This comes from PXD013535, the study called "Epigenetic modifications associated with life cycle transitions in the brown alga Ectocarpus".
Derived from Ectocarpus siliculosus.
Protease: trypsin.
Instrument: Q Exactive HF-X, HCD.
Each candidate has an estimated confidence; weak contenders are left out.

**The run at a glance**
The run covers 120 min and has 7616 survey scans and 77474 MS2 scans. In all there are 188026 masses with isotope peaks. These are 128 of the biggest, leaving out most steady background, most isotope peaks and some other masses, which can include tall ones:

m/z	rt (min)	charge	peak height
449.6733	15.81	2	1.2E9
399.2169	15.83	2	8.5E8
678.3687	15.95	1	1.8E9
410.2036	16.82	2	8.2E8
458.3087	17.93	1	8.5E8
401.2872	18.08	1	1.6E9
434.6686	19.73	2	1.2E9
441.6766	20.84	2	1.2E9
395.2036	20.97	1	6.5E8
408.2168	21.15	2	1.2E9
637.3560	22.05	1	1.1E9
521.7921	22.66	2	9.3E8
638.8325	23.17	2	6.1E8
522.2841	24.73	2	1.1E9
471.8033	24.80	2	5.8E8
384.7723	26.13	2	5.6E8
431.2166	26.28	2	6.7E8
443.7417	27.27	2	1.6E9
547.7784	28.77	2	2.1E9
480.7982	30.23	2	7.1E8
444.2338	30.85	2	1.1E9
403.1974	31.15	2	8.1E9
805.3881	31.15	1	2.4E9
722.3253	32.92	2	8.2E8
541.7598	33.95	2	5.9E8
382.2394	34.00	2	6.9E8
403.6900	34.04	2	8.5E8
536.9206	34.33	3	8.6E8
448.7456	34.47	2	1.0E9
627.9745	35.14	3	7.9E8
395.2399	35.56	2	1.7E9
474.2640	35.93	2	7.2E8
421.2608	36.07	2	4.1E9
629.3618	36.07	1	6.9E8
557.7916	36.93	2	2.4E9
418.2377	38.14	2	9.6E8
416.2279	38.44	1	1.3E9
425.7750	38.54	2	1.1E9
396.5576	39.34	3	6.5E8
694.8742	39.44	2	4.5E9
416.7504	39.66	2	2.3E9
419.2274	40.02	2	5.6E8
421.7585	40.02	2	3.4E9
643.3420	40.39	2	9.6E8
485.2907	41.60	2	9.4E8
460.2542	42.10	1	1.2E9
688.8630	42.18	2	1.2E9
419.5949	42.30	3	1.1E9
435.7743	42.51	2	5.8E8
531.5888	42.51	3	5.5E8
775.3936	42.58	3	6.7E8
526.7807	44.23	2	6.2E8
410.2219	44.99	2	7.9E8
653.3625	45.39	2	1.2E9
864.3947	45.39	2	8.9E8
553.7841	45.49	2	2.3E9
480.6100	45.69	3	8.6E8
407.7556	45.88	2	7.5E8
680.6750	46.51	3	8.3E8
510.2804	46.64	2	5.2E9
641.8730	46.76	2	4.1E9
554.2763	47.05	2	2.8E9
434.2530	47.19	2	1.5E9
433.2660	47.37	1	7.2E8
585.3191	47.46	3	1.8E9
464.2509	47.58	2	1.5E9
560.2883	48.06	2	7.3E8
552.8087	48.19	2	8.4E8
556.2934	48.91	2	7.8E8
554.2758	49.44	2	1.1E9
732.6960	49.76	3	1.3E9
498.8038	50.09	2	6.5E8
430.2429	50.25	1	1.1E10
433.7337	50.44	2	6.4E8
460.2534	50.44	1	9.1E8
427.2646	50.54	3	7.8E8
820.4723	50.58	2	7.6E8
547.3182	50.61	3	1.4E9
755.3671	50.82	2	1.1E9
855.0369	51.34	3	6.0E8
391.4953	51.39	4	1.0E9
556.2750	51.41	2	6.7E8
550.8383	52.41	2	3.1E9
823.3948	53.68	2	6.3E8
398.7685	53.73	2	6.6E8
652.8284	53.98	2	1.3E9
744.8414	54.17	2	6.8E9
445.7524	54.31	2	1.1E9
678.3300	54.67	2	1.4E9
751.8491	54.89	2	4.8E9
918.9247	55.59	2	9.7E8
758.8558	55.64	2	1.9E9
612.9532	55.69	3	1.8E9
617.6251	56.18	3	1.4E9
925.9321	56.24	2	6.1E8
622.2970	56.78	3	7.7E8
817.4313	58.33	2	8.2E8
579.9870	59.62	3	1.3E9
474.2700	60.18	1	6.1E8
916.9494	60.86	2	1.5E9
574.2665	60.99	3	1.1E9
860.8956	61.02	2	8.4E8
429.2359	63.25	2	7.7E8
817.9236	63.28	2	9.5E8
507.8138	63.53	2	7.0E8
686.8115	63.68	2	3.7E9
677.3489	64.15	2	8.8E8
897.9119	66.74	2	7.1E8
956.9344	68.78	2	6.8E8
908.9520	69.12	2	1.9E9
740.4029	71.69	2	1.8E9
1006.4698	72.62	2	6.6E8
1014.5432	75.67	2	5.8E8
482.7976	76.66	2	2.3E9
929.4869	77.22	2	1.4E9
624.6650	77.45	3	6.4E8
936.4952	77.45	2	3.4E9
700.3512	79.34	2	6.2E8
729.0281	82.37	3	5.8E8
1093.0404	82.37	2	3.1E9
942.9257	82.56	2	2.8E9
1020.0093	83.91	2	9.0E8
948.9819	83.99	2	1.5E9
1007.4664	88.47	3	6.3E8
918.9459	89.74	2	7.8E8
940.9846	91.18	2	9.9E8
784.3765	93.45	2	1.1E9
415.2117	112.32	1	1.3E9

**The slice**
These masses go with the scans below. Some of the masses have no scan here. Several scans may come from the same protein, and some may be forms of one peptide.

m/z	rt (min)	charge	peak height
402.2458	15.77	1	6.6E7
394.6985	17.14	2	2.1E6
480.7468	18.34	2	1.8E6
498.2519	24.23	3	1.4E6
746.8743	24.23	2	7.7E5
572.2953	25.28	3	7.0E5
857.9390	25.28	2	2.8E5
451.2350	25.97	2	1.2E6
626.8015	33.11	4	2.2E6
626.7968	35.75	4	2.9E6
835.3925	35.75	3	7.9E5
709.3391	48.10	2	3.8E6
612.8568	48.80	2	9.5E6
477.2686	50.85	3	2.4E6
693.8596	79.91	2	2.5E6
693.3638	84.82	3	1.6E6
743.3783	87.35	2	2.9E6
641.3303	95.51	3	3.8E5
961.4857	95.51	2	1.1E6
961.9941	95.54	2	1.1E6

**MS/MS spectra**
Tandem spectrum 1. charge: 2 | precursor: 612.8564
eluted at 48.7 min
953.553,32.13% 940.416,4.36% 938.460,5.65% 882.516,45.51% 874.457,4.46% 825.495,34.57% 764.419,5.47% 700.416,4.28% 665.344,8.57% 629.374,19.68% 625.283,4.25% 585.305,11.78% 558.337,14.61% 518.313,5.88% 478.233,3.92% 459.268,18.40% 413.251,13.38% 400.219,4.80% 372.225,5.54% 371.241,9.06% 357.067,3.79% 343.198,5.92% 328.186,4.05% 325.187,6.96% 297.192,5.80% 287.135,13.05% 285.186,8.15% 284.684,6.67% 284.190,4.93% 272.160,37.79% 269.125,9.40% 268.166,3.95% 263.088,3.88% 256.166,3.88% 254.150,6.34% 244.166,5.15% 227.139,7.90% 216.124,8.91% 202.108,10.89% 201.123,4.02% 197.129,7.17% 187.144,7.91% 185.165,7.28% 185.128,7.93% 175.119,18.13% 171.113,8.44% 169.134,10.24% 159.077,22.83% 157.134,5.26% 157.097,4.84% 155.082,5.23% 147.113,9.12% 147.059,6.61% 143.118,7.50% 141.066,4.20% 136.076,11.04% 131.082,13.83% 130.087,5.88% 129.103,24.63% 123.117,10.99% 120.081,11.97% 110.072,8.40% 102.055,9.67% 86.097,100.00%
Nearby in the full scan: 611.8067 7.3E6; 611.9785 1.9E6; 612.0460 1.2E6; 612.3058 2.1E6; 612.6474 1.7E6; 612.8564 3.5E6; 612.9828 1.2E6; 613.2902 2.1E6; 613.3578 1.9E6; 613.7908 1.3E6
Annotated peaks:
* 175.119 = y1
* 459.268 = y5
* 558.337 = y6
* 629.374 = y7
* 825.495 = y9
* 413.251 = y9++
* 882.516 = y10
* 953.553 = y11
* 159.077 = b2
* 272.160 = b3
* 343.198 = b4
* 400.219 = b5
* 141.066 = b2-H2O
* 254.150 = b3-H2O
* 325.187 = b4-H2O
* 131.082 = a2
* 244.166 = a3
* 372.225 = a5
* 129.103 = internal VG-CO
* 143.118 = internal VA-CO
* 155.082 = internal GP
* 157.097 = internal VG
* 157.134 = internal AI-CO
* 169.134 = internal PV-CO
* 171.113 = internal VA
* 185.128 = internal AI
* 197.129 = internal PV
* 256.166 = internal AIA
* 268.166 = internal PVA
* 86.097 = immonium L/I
Candidate sequences:
#1 SAIAGPVAVGGVAR | almost certain
Source protein: Uncharacterized protein (Esi_0071_0036, D7G625)

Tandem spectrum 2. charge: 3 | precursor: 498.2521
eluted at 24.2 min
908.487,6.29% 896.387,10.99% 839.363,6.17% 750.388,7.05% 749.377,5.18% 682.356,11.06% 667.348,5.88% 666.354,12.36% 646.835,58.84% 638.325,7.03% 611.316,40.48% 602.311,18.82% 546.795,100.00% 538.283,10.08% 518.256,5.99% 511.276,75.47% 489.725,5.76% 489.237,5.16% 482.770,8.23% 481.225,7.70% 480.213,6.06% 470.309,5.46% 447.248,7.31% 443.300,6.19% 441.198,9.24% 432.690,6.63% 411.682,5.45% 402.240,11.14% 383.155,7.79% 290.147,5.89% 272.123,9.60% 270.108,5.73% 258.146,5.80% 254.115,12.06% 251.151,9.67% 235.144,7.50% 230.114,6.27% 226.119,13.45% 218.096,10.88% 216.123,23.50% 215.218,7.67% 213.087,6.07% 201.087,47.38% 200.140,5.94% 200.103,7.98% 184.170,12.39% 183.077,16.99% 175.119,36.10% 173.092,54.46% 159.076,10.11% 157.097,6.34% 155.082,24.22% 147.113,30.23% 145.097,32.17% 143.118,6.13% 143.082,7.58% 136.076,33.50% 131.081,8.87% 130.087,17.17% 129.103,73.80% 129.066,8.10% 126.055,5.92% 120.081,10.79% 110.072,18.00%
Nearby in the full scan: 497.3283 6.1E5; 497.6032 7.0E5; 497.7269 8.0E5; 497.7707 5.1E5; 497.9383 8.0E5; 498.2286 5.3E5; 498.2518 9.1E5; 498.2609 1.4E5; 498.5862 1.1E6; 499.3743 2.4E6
Annotated peaks:
* 175.119 = y1
* 666.354 = y5
* 447.248 = y7++
* 482.770 = y8++
* 511.276 = y9++
* 546.795 = y10++
* 611.316 = y11++
* 646.835 = y12++
* 682.356 = y13++
* 201.087 = b2
* 272.123 = b3
* 538.283 = y10-NH3++
* 602.311 = y11-H2O++
* 638.325 = y12-NH3++
* 183.077 = b2-H2O
* 254.115 = b3-H2O
* 383.155 = b4-H2O
* 173.092 = a2
* 129.066 = internal AG
* 143.082 = internal AA
* 200.103 = internal AGA
* 110.072 = immonium H
Candidate sequences:
#1 EAAEAGAARPAHWR | almost certain
Source protein: Uncharacterized protein (Esi_0071_0036, D7G625)

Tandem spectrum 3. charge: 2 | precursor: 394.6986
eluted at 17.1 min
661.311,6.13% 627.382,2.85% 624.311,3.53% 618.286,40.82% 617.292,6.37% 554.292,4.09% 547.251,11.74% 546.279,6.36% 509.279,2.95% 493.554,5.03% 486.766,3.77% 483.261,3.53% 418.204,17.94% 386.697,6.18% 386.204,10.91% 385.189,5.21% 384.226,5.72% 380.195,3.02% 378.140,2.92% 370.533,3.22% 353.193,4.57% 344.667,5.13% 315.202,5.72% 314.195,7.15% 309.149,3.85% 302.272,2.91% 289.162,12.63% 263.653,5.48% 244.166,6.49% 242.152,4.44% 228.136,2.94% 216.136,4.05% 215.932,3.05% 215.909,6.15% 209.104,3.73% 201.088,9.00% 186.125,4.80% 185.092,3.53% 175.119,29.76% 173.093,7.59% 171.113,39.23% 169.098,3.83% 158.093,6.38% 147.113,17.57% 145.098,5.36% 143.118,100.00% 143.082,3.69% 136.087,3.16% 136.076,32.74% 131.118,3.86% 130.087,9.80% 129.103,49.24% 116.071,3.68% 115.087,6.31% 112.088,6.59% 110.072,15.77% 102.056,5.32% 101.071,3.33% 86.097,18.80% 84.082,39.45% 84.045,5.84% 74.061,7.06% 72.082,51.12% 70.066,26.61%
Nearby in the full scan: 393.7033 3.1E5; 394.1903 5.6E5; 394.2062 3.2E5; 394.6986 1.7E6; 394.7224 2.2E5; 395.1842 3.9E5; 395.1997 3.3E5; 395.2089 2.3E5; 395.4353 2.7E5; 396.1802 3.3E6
Annotated peaks:
* 175.119 = y1
* 289.162 = y3
* 418.204 = y4
* 547.251 = y5
* 618.286 = y6
* 171.113 = b2
* 242.152 = b3
* 158.093 = y1-NH3
* 143.118 = a2
* 173.093 = internal AE-CO
* 201.088 = internal AE
* 72.082 = immonium V
* 84.045 = immonium E-H2O
* 102.056 = immonium E
* 112.088 = immonium R-NH3
Candidate sequences:
#1 AVAEEGGR | almost certain
Source protein: Uncharacterized protein (Esi_0071_0036, D7G625)

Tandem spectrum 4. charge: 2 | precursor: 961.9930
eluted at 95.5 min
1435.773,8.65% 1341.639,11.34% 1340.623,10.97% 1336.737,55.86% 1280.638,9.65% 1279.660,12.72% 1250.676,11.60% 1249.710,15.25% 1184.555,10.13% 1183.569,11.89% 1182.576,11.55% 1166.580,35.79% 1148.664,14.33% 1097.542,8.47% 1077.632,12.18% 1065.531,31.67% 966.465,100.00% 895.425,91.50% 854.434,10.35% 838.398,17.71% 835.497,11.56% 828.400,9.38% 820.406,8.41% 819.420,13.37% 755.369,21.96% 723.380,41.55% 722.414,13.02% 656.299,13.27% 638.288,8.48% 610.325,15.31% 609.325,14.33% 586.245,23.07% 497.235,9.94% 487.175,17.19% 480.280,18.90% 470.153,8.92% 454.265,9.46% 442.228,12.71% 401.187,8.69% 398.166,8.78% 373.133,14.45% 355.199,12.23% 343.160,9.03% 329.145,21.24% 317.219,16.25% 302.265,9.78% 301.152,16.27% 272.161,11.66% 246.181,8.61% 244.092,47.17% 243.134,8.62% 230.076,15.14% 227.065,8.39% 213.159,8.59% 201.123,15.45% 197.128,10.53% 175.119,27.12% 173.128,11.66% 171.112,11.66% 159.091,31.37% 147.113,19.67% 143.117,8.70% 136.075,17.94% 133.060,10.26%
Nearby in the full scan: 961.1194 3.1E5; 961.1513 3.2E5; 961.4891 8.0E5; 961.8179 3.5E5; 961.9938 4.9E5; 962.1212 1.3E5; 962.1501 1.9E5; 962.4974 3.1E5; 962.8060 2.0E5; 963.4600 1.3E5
Annotated peaks:
* 147.113 = y1
* 480.280 = y4
* 609.325 = y5
* 722.414 = y6
* 835.497 = y7
* 1077.632 = y9
* 1148.664 = y10
* 1249.710 = y11
* 1336.737 = y12
* 244.092 = b2
* 373.133 = b3
* 487.175 = b4
* 586.245 = b5
* 227.065 = b2-NH3
* 470.153 = b4-NH3
* 1182.576 = b11-H2O
* 1183.569 = b11-NH3
* 301.152 = internal NVS
* 343.160 = internal ENV
* 136.075 = immonium Y
* 610.325 = y5 isotope
Candidate sequences:
#1 DQENVSTAELLLEGYLK selected as M+1 | almost certain
Source protein: Uncharacterized protein (Esi_0071_0036, D7G625)

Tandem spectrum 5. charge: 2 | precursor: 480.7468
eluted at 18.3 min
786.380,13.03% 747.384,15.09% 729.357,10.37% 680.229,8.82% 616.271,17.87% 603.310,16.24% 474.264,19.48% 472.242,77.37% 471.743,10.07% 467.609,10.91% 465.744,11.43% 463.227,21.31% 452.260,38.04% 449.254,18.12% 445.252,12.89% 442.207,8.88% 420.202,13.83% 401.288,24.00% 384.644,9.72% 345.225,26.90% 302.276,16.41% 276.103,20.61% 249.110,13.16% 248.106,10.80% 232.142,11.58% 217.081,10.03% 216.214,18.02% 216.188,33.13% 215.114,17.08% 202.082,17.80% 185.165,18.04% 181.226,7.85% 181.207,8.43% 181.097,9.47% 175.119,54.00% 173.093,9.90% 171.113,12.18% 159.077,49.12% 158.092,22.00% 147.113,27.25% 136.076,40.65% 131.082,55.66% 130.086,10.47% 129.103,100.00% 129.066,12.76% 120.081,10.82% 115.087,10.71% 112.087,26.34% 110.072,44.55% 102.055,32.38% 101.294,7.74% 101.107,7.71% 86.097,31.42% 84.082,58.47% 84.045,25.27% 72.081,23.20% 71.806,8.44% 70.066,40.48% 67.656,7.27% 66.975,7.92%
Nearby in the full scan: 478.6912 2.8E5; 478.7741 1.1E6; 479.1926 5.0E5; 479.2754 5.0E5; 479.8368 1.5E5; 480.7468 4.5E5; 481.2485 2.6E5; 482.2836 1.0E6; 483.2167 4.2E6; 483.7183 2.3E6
Annotated peaks:
* 175.119 = y1
* 232.142 = y2
* 345.225 = y3
* 474.264 = y4
* 603.310 = y5
* 202.082 = b2
* 616.271 = b5
* 729.357 = b6
* 786.380 = b7
* 158.092 = y1-NH3
* 215.114 = y2-NH3
* 471.743 = precursor-H2O++
* 472.242 = precursor-NH3++
* 84.045 = immonium E-H2O
* 86.097 = immonium L/I
* 102.055 = immonium E
* 112.087 = immonium R-NH3
Candidate sequences:
#1 SNREELGR | highly likely
Source protein: Uncharacterized protein (Esi_0071_0036, D7G625)

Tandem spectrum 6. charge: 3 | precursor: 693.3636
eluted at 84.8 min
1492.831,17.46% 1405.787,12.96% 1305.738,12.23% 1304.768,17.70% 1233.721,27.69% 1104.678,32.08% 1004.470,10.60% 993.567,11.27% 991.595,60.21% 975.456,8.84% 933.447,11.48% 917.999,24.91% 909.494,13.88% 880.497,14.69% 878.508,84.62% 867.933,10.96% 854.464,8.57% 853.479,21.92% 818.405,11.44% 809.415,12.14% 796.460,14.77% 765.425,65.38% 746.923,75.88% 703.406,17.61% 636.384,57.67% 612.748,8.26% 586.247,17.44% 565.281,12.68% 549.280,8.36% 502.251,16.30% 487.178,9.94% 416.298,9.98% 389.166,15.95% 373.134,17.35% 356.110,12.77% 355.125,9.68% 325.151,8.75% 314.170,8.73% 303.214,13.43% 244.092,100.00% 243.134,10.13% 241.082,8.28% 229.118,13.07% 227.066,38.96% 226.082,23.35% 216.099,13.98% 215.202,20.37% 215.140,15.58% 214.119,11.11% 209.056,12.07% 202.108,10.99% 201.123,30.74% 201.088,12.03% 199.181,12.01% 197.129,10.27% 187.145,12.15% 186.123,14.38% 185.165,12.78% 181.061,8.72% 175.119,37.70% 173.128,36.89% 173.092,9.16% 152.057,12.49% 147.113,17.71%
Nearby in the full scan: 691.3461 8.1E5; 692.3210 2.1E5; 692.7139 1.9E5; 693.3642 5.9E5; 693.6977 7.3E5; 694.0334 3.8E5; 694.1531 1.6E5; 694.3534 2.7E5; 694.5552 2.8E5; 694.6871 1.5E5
Annotated peaks:
* 175.119 = y1
* 303.214 = y2
* 416.298 = y3
* 636.384 = y5
* 765.425 = y6
* 878.508 = y7
* 991.595 = y8
* 1104.678 = y9
* 1233.721 = y10
* 1304.768 = y11
* 703.406 = y12++
* 1492.831 = y13
* 746.923 = y13++
* 796.460 = y14++
* 853.479 = y15++
* 917.999 = y16++
* 244.092 = b2
* 373.134 = b3
* 487.178 = b4
* 586.247 = b5
* 909.494 = y16-NH3++
* 226.082 = b2-H2O
* 227.066 = b2-NH3
* 355.125 = b3-H2O
* 356.110 = b3-NH3
* 216.099 = a2
* 173.092 = internal TA
* 186.123 = internal NV-CO
* 201.088 = internal AE
* 214.119 = internal NV
* 215.140 = internal EL-CO
* 243.134 = internal EL
* 314.170 = internal AEL
* 389.166 = internal STAE
Candidate sequences:
#1 DQENVSTAELLLEGYLKR | almost certain
Source protein: Uncharacterized protein (Esi_0071_0036, D7G625)

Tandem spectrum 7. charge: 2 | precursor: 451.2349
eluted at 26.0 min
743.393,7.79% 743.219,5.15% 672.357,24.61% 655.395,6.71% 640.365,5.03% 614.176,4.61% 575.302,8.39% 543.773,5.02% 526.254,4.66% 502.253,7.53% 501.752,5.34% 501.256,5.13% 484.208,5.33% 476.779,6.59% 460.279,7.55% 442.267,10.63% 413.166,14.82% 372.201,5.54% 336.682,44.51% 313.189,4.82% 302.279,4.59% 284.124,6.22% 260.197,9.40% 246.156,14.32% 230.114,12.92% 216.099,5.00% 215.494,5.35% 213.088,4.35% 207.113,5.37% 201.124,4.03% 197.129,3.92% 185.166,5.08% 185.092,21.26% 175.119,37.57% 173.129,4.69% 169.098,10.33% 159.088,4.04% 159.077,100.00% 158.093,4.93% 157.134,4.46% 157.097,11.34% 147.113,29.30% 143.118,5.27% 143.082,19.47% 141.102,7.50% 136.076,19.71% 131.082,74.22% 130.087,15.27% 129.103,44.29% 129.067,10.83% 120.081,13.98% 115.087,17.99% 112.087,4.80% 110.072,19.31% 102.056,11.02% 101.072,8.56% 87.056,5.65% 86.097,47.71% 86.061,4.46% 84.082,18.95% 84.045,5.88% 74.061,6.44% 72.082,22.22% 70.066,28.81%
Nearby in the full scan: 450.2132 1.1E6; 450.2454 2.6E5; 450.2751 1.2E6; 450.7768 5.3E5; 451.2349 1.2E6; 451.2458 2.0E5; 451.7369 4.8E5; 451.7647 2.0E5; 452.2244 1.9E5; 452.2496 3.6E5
Annotated peaks:
* 147.113 = y1
* 260.197 = y2
* 460.279 = y4
* 575.302 = y5
* 672.357 = y6
* 336.682 = y6++
* 743.393 = y7
* 372.201 = y7++
* 159.077 = b2
* 230.114 = b3
* 129.103 = y1-H2O
* 130.087 = y1-NH3
* 442.267 = y4-H2O
* 131.082 = a2
* 115.087 = internal AA-CO
* 141.102 = internal AP-CO
* 143.082 = internal AA
* 169.098 = internal AP
* 185.092 = internal PD-CO
* 213.088 = internal PD
* 284.124 = internal APD
* 413.166 = internal PDAE
* 526.254 = internal PDAEI
* 70.066 = immonium P
* 84.045 = immonium E-H2O
* 84.082 = immonium K-NH3
* 86.097 = immonium L/I
* 102.056 = immonium E
Candidate sequences:
#1 SAAPDAEIK | almost certain
Source protein: Uncharacterized protein (Esi_0071_0036, D7G625)

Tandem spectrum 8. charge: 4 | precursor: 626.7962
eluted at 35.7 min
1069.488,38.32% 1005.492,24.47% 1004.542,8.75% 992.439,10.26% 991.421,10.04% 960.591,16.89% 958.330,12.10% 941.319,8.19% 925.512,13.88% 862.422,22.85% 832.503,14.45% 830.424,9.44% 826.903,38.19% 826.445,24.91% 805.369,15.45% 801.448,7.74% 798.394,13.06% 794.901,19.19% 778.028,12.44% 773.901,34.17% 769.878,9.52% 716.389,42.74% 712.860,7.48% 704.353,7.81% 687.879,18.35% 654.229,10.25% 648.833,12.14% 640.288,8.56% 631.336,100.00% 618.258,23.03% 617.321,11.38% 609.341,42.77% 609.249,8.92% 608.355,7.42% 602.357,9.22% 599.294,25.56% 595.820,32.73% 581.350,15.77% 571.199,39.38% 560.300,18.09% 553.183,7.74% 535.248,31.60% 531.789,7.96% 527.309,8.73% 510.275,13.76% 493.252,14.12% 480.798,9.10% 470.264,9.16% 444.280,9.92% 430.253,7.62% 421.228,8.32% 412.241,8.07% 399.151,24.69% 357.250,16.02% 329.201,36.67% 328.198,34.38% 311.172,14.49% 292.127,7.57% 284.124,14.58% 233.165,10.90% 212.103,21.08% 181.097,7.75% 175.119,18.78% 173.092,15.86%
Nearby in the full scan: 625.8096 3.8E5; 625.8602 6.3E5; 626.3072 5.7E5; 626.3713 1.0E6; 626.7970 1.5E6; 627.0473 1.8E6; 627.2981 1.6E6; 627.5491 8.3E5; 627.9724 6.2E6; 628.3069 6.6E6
Annotated peaks:
* 357.250 = y3
* 444.280 = y4
* 602.357 = y6
* 826.445 = y8
* 925.512 = y9
* 531.789 = y10++
* 560.300 = y11++
* 595.820 = y12++
* 631.336 = y13++
* 421.228 = y13+++
* 687.879 = y14++
* 716.389 = y15++
* 773.901 = y16++
* 778.028 = y24+++
* 173.092 = b2
* 284.124 = internal PGE
* 399.151 = internal PGED
* 571.199 = internal PGEDGD
Candidate sequences:
#1 TAPGEDGDTNN[+0.9840]GIAAGHVSHSASPIK | highly likely
Source protein: Uncharacterized protein (Esi_0071_0036, D7G625)

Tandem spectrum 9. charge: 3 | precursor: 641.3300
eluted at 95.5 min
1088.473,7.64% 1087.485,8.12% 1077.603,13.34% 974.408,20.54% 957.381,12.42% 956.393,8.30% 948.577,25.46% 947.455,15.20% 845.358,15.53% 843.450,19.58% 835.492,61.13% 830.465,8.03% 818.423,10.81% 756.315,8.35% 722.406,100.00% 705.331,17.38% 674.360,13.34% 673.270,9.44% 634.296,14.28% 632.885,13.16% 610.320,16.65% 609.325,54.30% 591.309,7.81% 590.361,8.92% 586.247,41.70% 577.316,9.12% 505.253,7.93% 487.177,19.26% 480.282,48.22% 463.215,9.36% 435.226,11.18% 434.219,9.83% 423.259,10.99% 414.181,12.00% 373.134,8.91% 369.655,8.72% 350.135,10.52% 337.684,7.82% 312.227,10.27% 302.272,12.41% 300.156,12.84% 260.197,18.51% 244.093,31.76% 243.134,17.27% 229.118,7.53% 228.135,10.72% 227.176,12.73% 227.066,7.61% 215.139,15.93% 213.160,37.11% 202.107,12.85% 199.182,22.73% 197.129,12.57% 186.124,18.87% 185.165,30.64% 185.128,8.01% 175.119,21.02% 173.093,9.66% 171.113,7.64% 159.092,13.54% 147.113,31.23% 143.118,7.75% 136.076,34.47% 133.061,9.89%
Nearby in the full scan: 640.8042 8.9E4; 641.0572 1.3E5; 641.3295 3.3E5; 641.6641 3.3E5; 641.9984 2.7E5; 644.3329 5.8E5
Relative to scan 6, this peptide measures about 156.10 Da lighter. Shared peaks include that scan's b2, b3, b4 and b5. Moved by the same mass: that scan's y2 to 147.113 (y1 here), y3 to 260.197 (y2 here), y5 to 480.282 (y4 here), y6 to 609.325 (y5 here), y7 to 722.406 (y6 here).
Annotated peaks:
* 147.113 = y1
* 260.197 = y2
* 423.259 = y3
* 480.282 = y4
* 609.325 = y5
* 722.406 = y6
* 835.492 = y7
* 948.577 = y8
* 244.093 = b2
* 373.134 = b3
* 487.177 = b4
* 586.247 = b5
* 673.270 = b6
* 845.358 = b8
* 974.408 = b9
* 1087.485 = b10
* 591.309 = y5-H2O
* 227.066 = b2-NH3
* 756.315 = b7-H2O
* 956.393 = b9-H2O
* 957.381 = b9-NH3
* 173.093 = internal TA
* 199.182 = internal LL-CO
* 215.139 = internal EL-CO
* 227.176 = internal LL
* 243.134 = internal EL
* 300.156 = internal LEG
* 350.135 = internal EGY
* 463.215 = internal LEGY
* 136.076 = immonium Y
Candidate sequences:
#1 DQENVSTAELLLEGYLK | almost certain
Source protein: Uncharacterized protein (Esi_0071_0036, D7G625)

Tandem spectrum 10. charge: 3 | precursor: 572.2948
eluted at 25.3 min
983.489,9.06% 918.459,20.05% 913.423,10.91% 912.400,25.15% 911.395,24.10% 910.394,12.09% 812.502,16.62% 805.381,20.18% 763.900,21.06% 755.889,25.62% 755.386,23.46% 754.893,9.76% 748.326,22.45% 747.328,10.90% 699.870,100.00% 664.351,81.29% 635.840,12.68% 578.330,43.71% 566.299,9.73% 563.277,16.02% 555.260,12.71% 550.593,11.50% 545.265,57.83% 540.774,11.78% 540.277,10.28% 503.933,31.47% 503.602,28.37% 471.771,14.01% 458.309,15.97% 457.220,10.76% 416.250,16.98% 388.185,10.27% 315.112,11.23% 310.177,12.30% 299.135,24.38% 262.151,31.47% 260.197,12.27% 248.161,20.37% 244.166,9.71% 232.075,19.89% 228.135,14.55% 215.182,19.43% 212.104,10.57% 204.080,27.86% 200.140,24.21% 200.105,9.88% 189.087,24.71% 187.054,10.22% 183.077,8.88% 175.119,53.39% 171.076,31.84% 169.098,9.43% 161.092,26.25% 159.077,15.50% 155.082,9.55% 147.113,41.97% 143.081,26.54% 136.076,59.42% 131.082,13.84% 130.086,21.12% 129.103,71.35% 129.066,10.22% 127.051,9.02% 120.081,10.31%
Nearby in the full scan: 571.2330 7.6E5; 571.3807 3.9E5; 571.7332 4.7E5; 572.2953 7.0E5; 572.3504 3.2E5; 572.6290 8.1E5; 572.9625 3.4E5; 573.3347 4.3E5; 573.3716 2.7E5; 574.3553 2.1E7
Annotated peaks:
* 147.113 = y1
* 248.161 = y2
* 416.250 = y4
* 471.771 = y9++
* 578.330 = y12++
* 635.840 = y13++
* 664.351 = y14++
* 699.870 = y15++
* 763.900 = y16++
* 189.087 = b2
* 388.185 = b4
* 129.103 = y1-H2O
* 130.086 = y1-NH3
* 754.893 = y16-H2O++
* 755.386 = y16-NH3++
* 171.076 = b2-H2O
* 299.135 = b3-H2O
* 161.092 = a2
* 755.889 = y16-NH3++ isotope
Candidate sequences:
#1 STQAGDGGVTRPTAPATK | almost certain
Source protein: Uncharacterized protein (Esi_0071_0036, D7G625)

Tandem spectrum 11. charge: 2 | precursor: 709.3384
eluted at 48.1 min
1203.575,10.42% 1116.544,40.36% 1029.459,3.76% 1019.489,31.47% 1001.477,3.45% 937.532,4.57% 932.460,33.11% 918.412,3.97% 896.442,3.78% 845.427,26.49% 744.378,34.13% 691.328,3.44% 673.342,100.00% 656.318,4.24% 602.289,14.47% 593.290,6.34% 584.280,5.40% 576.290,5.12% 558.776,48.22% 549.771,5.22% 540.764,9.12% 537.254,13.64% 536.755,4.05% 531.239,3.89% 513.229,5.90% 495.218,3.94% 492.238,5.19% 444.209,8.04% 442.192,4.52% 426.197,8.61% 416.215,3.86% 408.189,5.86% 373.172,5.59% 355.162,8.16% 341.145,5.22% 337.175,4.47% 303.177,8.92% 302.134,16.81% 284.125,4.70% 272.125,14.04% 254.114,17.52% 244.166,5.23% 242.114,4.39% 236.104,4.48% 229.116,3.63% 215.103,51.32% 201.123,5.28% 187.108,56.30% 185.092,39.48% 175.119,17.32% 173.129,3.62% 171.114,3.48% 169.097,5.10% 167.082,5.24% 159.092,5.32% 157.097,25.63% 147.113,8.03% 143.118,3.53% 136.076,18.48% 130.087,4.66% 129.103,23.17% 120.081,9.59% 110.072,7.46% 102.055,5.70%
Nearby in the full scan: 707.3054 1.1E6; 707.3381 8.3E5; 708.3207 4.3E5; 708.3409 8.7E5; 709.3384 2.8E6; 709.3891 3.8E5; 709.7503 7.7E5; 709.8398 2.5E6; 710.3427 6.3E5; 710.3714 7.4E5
Annotated peaks:
* 175.119 = y1
* 303.177 = y3
* 576.290 = y5
* 673.342 = y6
* 744.378 = y7
* 845.427 = y8
* 932.460 = y9
* 1019.489 = y10
* 1116.544 = y11
* 558.776 = y11++
* 1203.575 = y12
* 602.289 = y12++
* 215.103 = b2
* 302.134 = b3
* 656.318 = y6-NH3
* 1001.477 = y10-H2O
* 549.771 = y11-H2O++
* 593.290 = y12-H2O++
* 284.125 = b3-H2O
* 187.108 = a2
* 157.097 = internal SP-CO
* 167.082 = internal SP-H2O
* 169.097 = internal AP
* 185.092 = internal SP
* 254.114 = internal SPS-H2O
* 272.125 = internal SPS
* 373.172 = internal PSST
* 444.209 = internal PSSTA
* 159.092 = immonium W
Candidate sequences:
#1 DVSPSSTAPSWGAR | almost certain
Source protein: Uncharacterized protein (Esi_0071_0036, D7G625)

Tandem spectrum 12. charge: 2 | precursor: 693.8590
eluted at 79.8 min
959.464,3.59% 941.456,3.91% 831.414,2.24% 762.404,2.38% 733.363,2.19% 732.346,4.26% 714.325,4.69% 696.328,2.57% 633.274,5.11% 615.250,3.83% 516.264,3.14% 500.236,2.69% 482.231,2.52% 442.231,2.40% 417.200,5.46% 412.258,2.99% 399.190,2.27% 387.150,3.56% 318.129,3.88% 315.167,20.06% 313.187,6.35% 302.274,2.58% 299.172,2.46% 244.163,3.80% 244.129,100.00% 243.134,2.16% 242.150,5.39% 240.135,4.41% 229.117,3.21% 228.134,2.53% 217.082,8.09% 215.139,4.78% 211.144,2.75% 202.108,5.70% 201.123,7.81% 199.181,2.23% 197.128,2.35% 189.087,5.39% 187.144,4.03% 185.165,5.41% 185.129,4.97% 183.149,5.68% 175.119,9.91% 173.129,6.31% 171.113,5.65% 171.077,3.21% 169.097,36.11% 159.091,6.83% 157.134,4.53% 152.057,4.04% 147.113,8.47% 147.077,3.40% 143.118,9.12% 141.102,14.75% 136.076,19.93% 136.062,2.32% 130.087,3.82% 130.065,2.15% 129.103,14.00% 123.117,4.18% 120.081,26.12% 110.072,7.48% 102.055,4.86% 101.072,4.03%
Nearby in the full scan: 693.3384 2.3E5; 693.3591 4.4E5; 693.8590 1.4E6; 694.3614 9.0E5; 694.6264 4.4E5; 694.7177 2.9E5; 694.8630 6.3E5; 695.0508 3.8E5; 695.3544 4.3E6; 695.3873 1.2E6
Annotated peaks:
* 147.077 = y2
* 244.129 = y3
* 315.167 = y4
* 217.082 = b2
* 318.129 = b3
* 633.274 = b6
* 732.346 = b7
* 831.414 = b8
* 959.464 = b10
* 387.150 = b4-H2O
* 500.236 = b5-H2O
* 714.325 = b7-H2O
* 941.456 = b10-H2O
* 189.087 = a2
* 228.134 = internal VGA
* 240.135 = internal APA
* 242.150 = internal GAI
* 313.187 = internal GAIA
* 417.200 = internal TSLD
* 102.055 = immonium E
Candidate sequences:
#1 SETSLDVVGAIAPAG | almost certain
Source protein: Uncharacterized protein (Esi_0071_0036, D7G625)

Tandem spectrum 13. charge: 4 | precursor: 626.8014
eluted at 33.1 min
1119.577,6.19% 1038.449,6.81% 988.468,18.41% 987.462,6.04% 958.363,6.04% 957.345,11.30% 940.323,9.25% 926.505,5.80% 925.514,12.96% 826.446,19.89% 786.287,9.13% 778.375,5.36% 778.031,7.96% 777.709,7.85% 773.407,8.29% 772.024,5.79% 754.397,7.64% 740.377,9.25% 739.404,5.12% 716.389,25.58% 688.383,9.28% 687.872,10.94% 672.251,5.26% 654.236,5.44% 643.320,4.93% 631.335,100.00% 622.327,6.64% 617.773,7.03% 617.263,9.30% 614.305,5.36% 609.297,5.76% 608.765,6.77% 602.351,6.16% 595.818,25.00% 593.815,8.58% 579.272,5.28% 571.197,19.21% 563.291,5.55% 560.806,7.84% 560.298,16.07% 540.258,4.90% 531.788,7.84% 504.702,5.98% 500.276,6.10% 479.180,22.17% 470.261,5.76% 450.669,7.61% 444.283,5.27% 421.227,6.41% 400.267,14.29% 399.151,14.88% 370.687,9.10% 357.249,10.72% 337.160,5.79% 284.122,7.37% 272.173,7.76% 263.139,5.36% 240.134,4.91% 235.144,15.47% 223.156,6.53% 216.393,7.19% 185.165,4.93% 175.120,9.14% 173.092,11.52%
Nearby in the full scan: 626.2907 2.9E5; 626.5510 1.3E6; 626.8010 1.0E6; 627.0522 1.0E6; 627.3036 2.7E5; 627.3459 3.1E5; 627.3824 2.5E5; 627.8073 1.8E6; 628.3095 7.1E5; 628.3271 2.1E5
Annotated peaks:
* 357.249 = y3
* 444.283 = y4
* 602.351 = y6
* 739.404 = y7
* 826.446 = y8
* 925.514 = y9
* 531.788 = y10++
* 1119.577 = y11
* 560.298 = y11++
* 595.818 = y12++
* 631.335 = y13++
* 421.227 = y13+++
* 687.872 = y14++
* 716.389 = y15++
* 773.407 = y16++
* 777.709 = y24+++
* 173.092 = b2
* 958.363 = b10
* 622.327 = y13-H2O++
* 284.122 = internal PGE
* 337.160 = internal AAGH
* 399.151 = internal PGED
* 571.197 = internal PGEDGD
Candidate sequences:
#1 TAPGEDGDTNNGIAAGHVSHSASPIK selected as M+1 | almost certain
Source protein: Uncharacterized protein (Esi_0071_0036, D7G625)

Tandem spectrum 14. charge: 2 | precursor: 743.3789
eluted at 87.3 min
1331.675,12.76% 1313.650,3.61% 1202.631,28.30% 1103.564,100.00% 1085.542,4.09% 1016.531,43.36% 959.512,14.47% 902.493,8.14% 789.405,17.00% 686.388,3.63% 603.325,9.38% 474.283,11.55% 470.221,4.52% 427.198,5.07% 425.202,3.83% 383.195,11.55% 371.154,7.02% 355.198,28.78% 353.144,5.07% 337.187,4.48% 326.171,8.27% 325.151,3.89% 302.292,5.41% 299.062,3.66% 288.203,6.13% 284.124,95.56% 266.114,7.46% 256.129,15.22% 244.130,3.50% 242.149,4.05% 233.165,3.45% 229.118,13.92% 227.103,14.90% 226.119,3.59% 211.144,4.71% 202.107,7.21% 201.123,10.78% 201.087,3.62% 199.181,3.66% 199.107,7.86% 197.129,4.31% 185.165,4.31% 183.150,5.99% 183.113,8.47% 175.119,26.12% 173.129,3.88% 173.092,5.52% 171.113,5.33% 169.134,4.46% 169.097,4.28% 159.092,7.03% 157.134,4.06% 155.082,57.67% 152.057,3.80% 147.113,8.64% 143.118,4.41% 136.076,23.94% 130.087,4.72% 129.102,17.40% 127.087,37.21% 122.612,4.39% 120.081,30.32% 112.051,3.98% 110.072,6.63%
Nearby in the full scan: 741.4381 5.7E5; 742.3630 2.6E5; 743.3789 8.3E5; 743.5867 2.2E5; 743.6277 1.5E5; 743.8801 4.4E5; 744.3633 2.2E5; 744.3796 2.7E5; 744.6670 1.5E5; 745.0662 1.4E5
Annotated peaks:
* 175.119 = y1
* 288.203 = y2
* 474.283 = y3
* 603.325 = y4
* 789.405 = y5
* 902.493 = y6
* 959.512 = y7
* 1016.531 = y8
* 1103.564 = y9
* 1202.631 = y10
* 1331.675 = y11
* 155.082 = b2
* 284.124 = b3
* 383.195 = b4
* 470.221 = b5
* 266.114 = b3-H2O
* 127.087 = a2
* 256.129 = a3
* 355.198 = a4
* 143.118 = internal GL-CO
* 171.113 = internal GL
* 199.107 = internal PE-CO
* 201.123 = internal EV-CO
* 226.119 = internal VSG-H2O
* 227.103 = internal PE
* 229.118 = internal EV
* 244.130 = internal VSG
* 326.171 = internal PEV
* 159.092 = immonium W
Candidate sequences:
#1 GPEVSGGLWEWLR | almost certain
Source protein: Uncharacterized protein (Esi_0071_0036, D7G625)

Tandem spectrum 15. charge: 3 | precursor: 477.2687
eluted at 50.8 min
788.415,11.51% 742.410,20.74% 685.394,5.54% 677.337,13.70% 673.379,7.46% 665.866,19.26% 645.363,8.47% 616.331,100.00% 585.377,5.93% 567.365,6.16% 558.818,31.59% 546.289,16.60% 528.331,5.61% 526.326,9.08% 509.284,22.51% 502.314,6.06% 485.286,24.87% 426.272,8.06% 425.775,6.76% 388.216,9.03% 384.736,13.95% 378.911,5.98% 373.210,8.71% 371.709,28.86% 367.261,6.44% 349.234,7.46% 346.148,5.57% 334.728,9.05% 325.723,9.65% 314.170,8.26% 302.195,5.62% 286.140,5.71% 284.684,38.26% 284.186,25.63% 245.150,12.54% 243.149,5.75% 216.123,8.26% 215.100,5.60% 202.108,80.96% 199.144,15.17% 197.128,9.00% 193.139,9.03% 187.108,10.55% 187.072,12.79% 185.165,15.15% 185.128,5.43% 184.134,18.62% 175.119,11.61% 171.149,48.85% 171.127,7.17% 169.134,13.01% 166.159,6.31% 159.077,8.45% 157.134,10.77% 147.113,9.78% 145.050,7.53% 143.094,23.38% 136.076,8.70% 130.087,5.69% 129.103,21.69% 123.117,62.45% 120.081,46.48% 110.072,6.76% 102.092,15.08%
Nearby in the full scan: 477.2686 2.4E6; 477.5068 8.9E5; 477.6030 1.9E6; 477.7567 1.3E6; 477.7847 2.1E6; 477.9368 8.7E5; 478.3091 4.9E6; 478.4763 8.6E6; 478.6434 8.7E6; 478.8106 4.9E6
Annotated peaks:
* 175.119 = y1
* 677.337 = y7
* 509.284 = y10++
* 558.818 = y11++
* 616.331 = y12++
* 665.866 = y13++
* 199.144 = b2
* 314.170 = b3
* 171.149 = a2
* 286.140 = internal DVA
* 120.081 = immonium F
Candidate sequences:
#1 VVDVALRPFSGGGR | highly likely
Source protein: Uncharacterized protein (Esi_0071_0036, D7G625)

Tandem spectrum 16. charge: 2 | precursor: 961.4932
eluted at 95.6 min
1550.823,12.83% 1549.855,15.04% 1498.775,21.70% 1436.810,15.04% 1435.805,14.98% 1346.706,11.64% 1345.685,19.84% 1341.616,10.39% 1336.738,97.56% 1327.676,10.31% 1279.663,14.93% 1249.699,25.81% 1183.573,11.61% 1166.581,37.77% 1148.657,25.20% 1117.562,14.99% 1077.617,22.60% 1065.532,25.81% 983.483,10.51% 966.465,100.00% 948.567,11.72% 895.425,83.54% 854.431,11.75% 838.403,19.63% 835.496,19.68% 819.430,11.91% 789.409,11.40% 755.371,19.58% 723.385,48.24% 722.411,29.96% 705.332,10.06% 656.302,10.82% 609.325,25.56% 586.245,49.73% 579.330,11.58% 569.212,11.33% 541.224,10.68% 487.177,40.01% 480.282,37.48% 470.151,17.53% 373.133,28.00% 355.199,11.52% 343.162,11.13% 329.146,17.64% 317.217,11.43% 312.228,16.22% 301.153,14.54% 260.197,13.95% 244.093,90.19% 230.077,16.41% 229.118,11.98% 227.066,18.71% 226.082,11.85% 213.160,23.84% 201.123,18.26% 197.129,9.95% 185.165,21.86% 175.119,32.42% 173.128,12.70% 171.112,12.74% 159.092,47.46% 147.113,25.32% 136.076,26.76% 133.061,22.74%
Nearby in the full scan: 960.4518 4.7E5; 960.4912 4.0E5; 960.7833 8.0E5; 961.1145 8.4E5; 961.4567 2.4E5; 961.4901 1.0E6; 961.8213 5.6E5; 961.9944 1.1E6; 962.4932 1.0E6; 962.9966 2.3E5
Same neutral mass as scan 9, at another charge and at about the same time. Recurring here: that scan's b5, y1, y2, y4, y5, y6, y7 and y8.
Annotated peaks:
* 147.113 = y1
* 260.197 = y2
* 480.282 = y4
* 609.325 = y5
* 722.411 = y6
* 835.496 = y7
* 948.567 = y8
* 1077.617 = y9
* 1148.657 = y10
* 1249.699 = y11
* 1336.738 = y12
* 1435.805 = y13
* 1549.855 = y14
* 244.093 = b2
* 373.133 = b3
* 487.177 = b4
* 586.245 = b5
* 226.082 = b2-H2O
* 227.066 = b2-NH3
* 470.151 = b4-NH3
* 569.212 = b5-NH3
* 301.153 = internal NVS
* 343.162 = internal ENV
* 136.076 = immonium Y
* 1436.810 = y13 isotope
Candidate sequences:
#1 DQENVSTAELLLEGYLK | almost certain
Source protein: Uncharacterized protein (Esi_0071_0036, D7G625)

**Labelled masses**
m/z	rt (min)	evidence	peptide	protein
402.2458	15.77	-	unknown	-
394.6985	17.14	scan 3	AVAEEGGR	Uncharacterized protein (D7G625)
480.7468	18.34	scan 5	SNREELGR	Uncharacterized protein (D7G625)
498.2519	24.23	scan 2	EAAEAGAARPAHWR	Uncharacterized protein (D7G625)
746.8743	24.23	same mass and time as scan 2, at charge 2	EAAEAGAARPAHWR	Uncharacterized protein (D7G625)
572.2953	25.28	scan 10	STQAGDGGVTRPTAPATK	Uncharacterized protein (D7G625)
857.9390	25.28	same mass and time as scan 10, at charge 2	STQAGDGGVTRPTAPATK	Uncharacterized protein (D7G625)
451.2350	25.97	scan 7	SAAPDAEIK	Uncharacterized protein (D7G625)
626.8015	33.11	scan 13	TAPGEDGDTNNGIAAGHVSHSASPIK selected as M+1	Uncharacterized protein (D7G625)
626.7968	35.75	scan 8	TAPGEDGDTNN[+0.9840]GIAAGHVSHSASPIK	Uncharacterized protein (D7G625)
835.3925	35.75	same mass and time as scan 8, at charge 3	TAPGEDGDTNN[+0.9840]GIAAGHVSHSASPIK	Uncharacterized protein (D7G625)
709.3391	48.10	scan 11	DVSPSSTAPSWGAR	Uncharacterized protein (D7G625)
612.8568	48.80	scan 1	SAIAGPVAVGGVAR	Uncharacterized protein (D7G625)
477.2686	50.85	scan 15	VVDVALRPFSGGGR	Uncharacterized protein (D7G625)
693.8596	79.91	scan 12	SETSLDVVGAIAPAG	Uncharacterized protein (D7G625)
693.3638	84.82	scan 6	DQENVSTAELLLEGYLKR	Uncharacterized protein (D7G625)
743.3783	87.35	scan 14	GPEVSGGLWEWLR	Uncharacterized protein (D7G625)
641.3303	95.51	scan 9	DQENVSTAELLLEGYLK	Uncharacterized protein (D7G625)
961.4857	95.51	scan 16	DQENVSTAELLLEGYLK	Uncharacterized protein (D7G625)
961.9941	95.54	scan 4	DQENVSTAELLLEGYLK selected as M+1	Uncharacterized protein (D7G625)

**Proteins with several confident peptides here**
- Scans 1, 2, 3, 4, 5, 6, 7, 8, 9, 10, 11, 12, 13, 14, 15 and 16: 13 peptides of Uncharacterized protein (Esi_0071_0036, D7G625). These scans cover residues 426-443, 508-548, 654-661, 673-686, 756-768, 789-797, 1607-1620, 1628-1645, 1793-1806, 1821-1834 and 1858-1865 of its 2152 residues.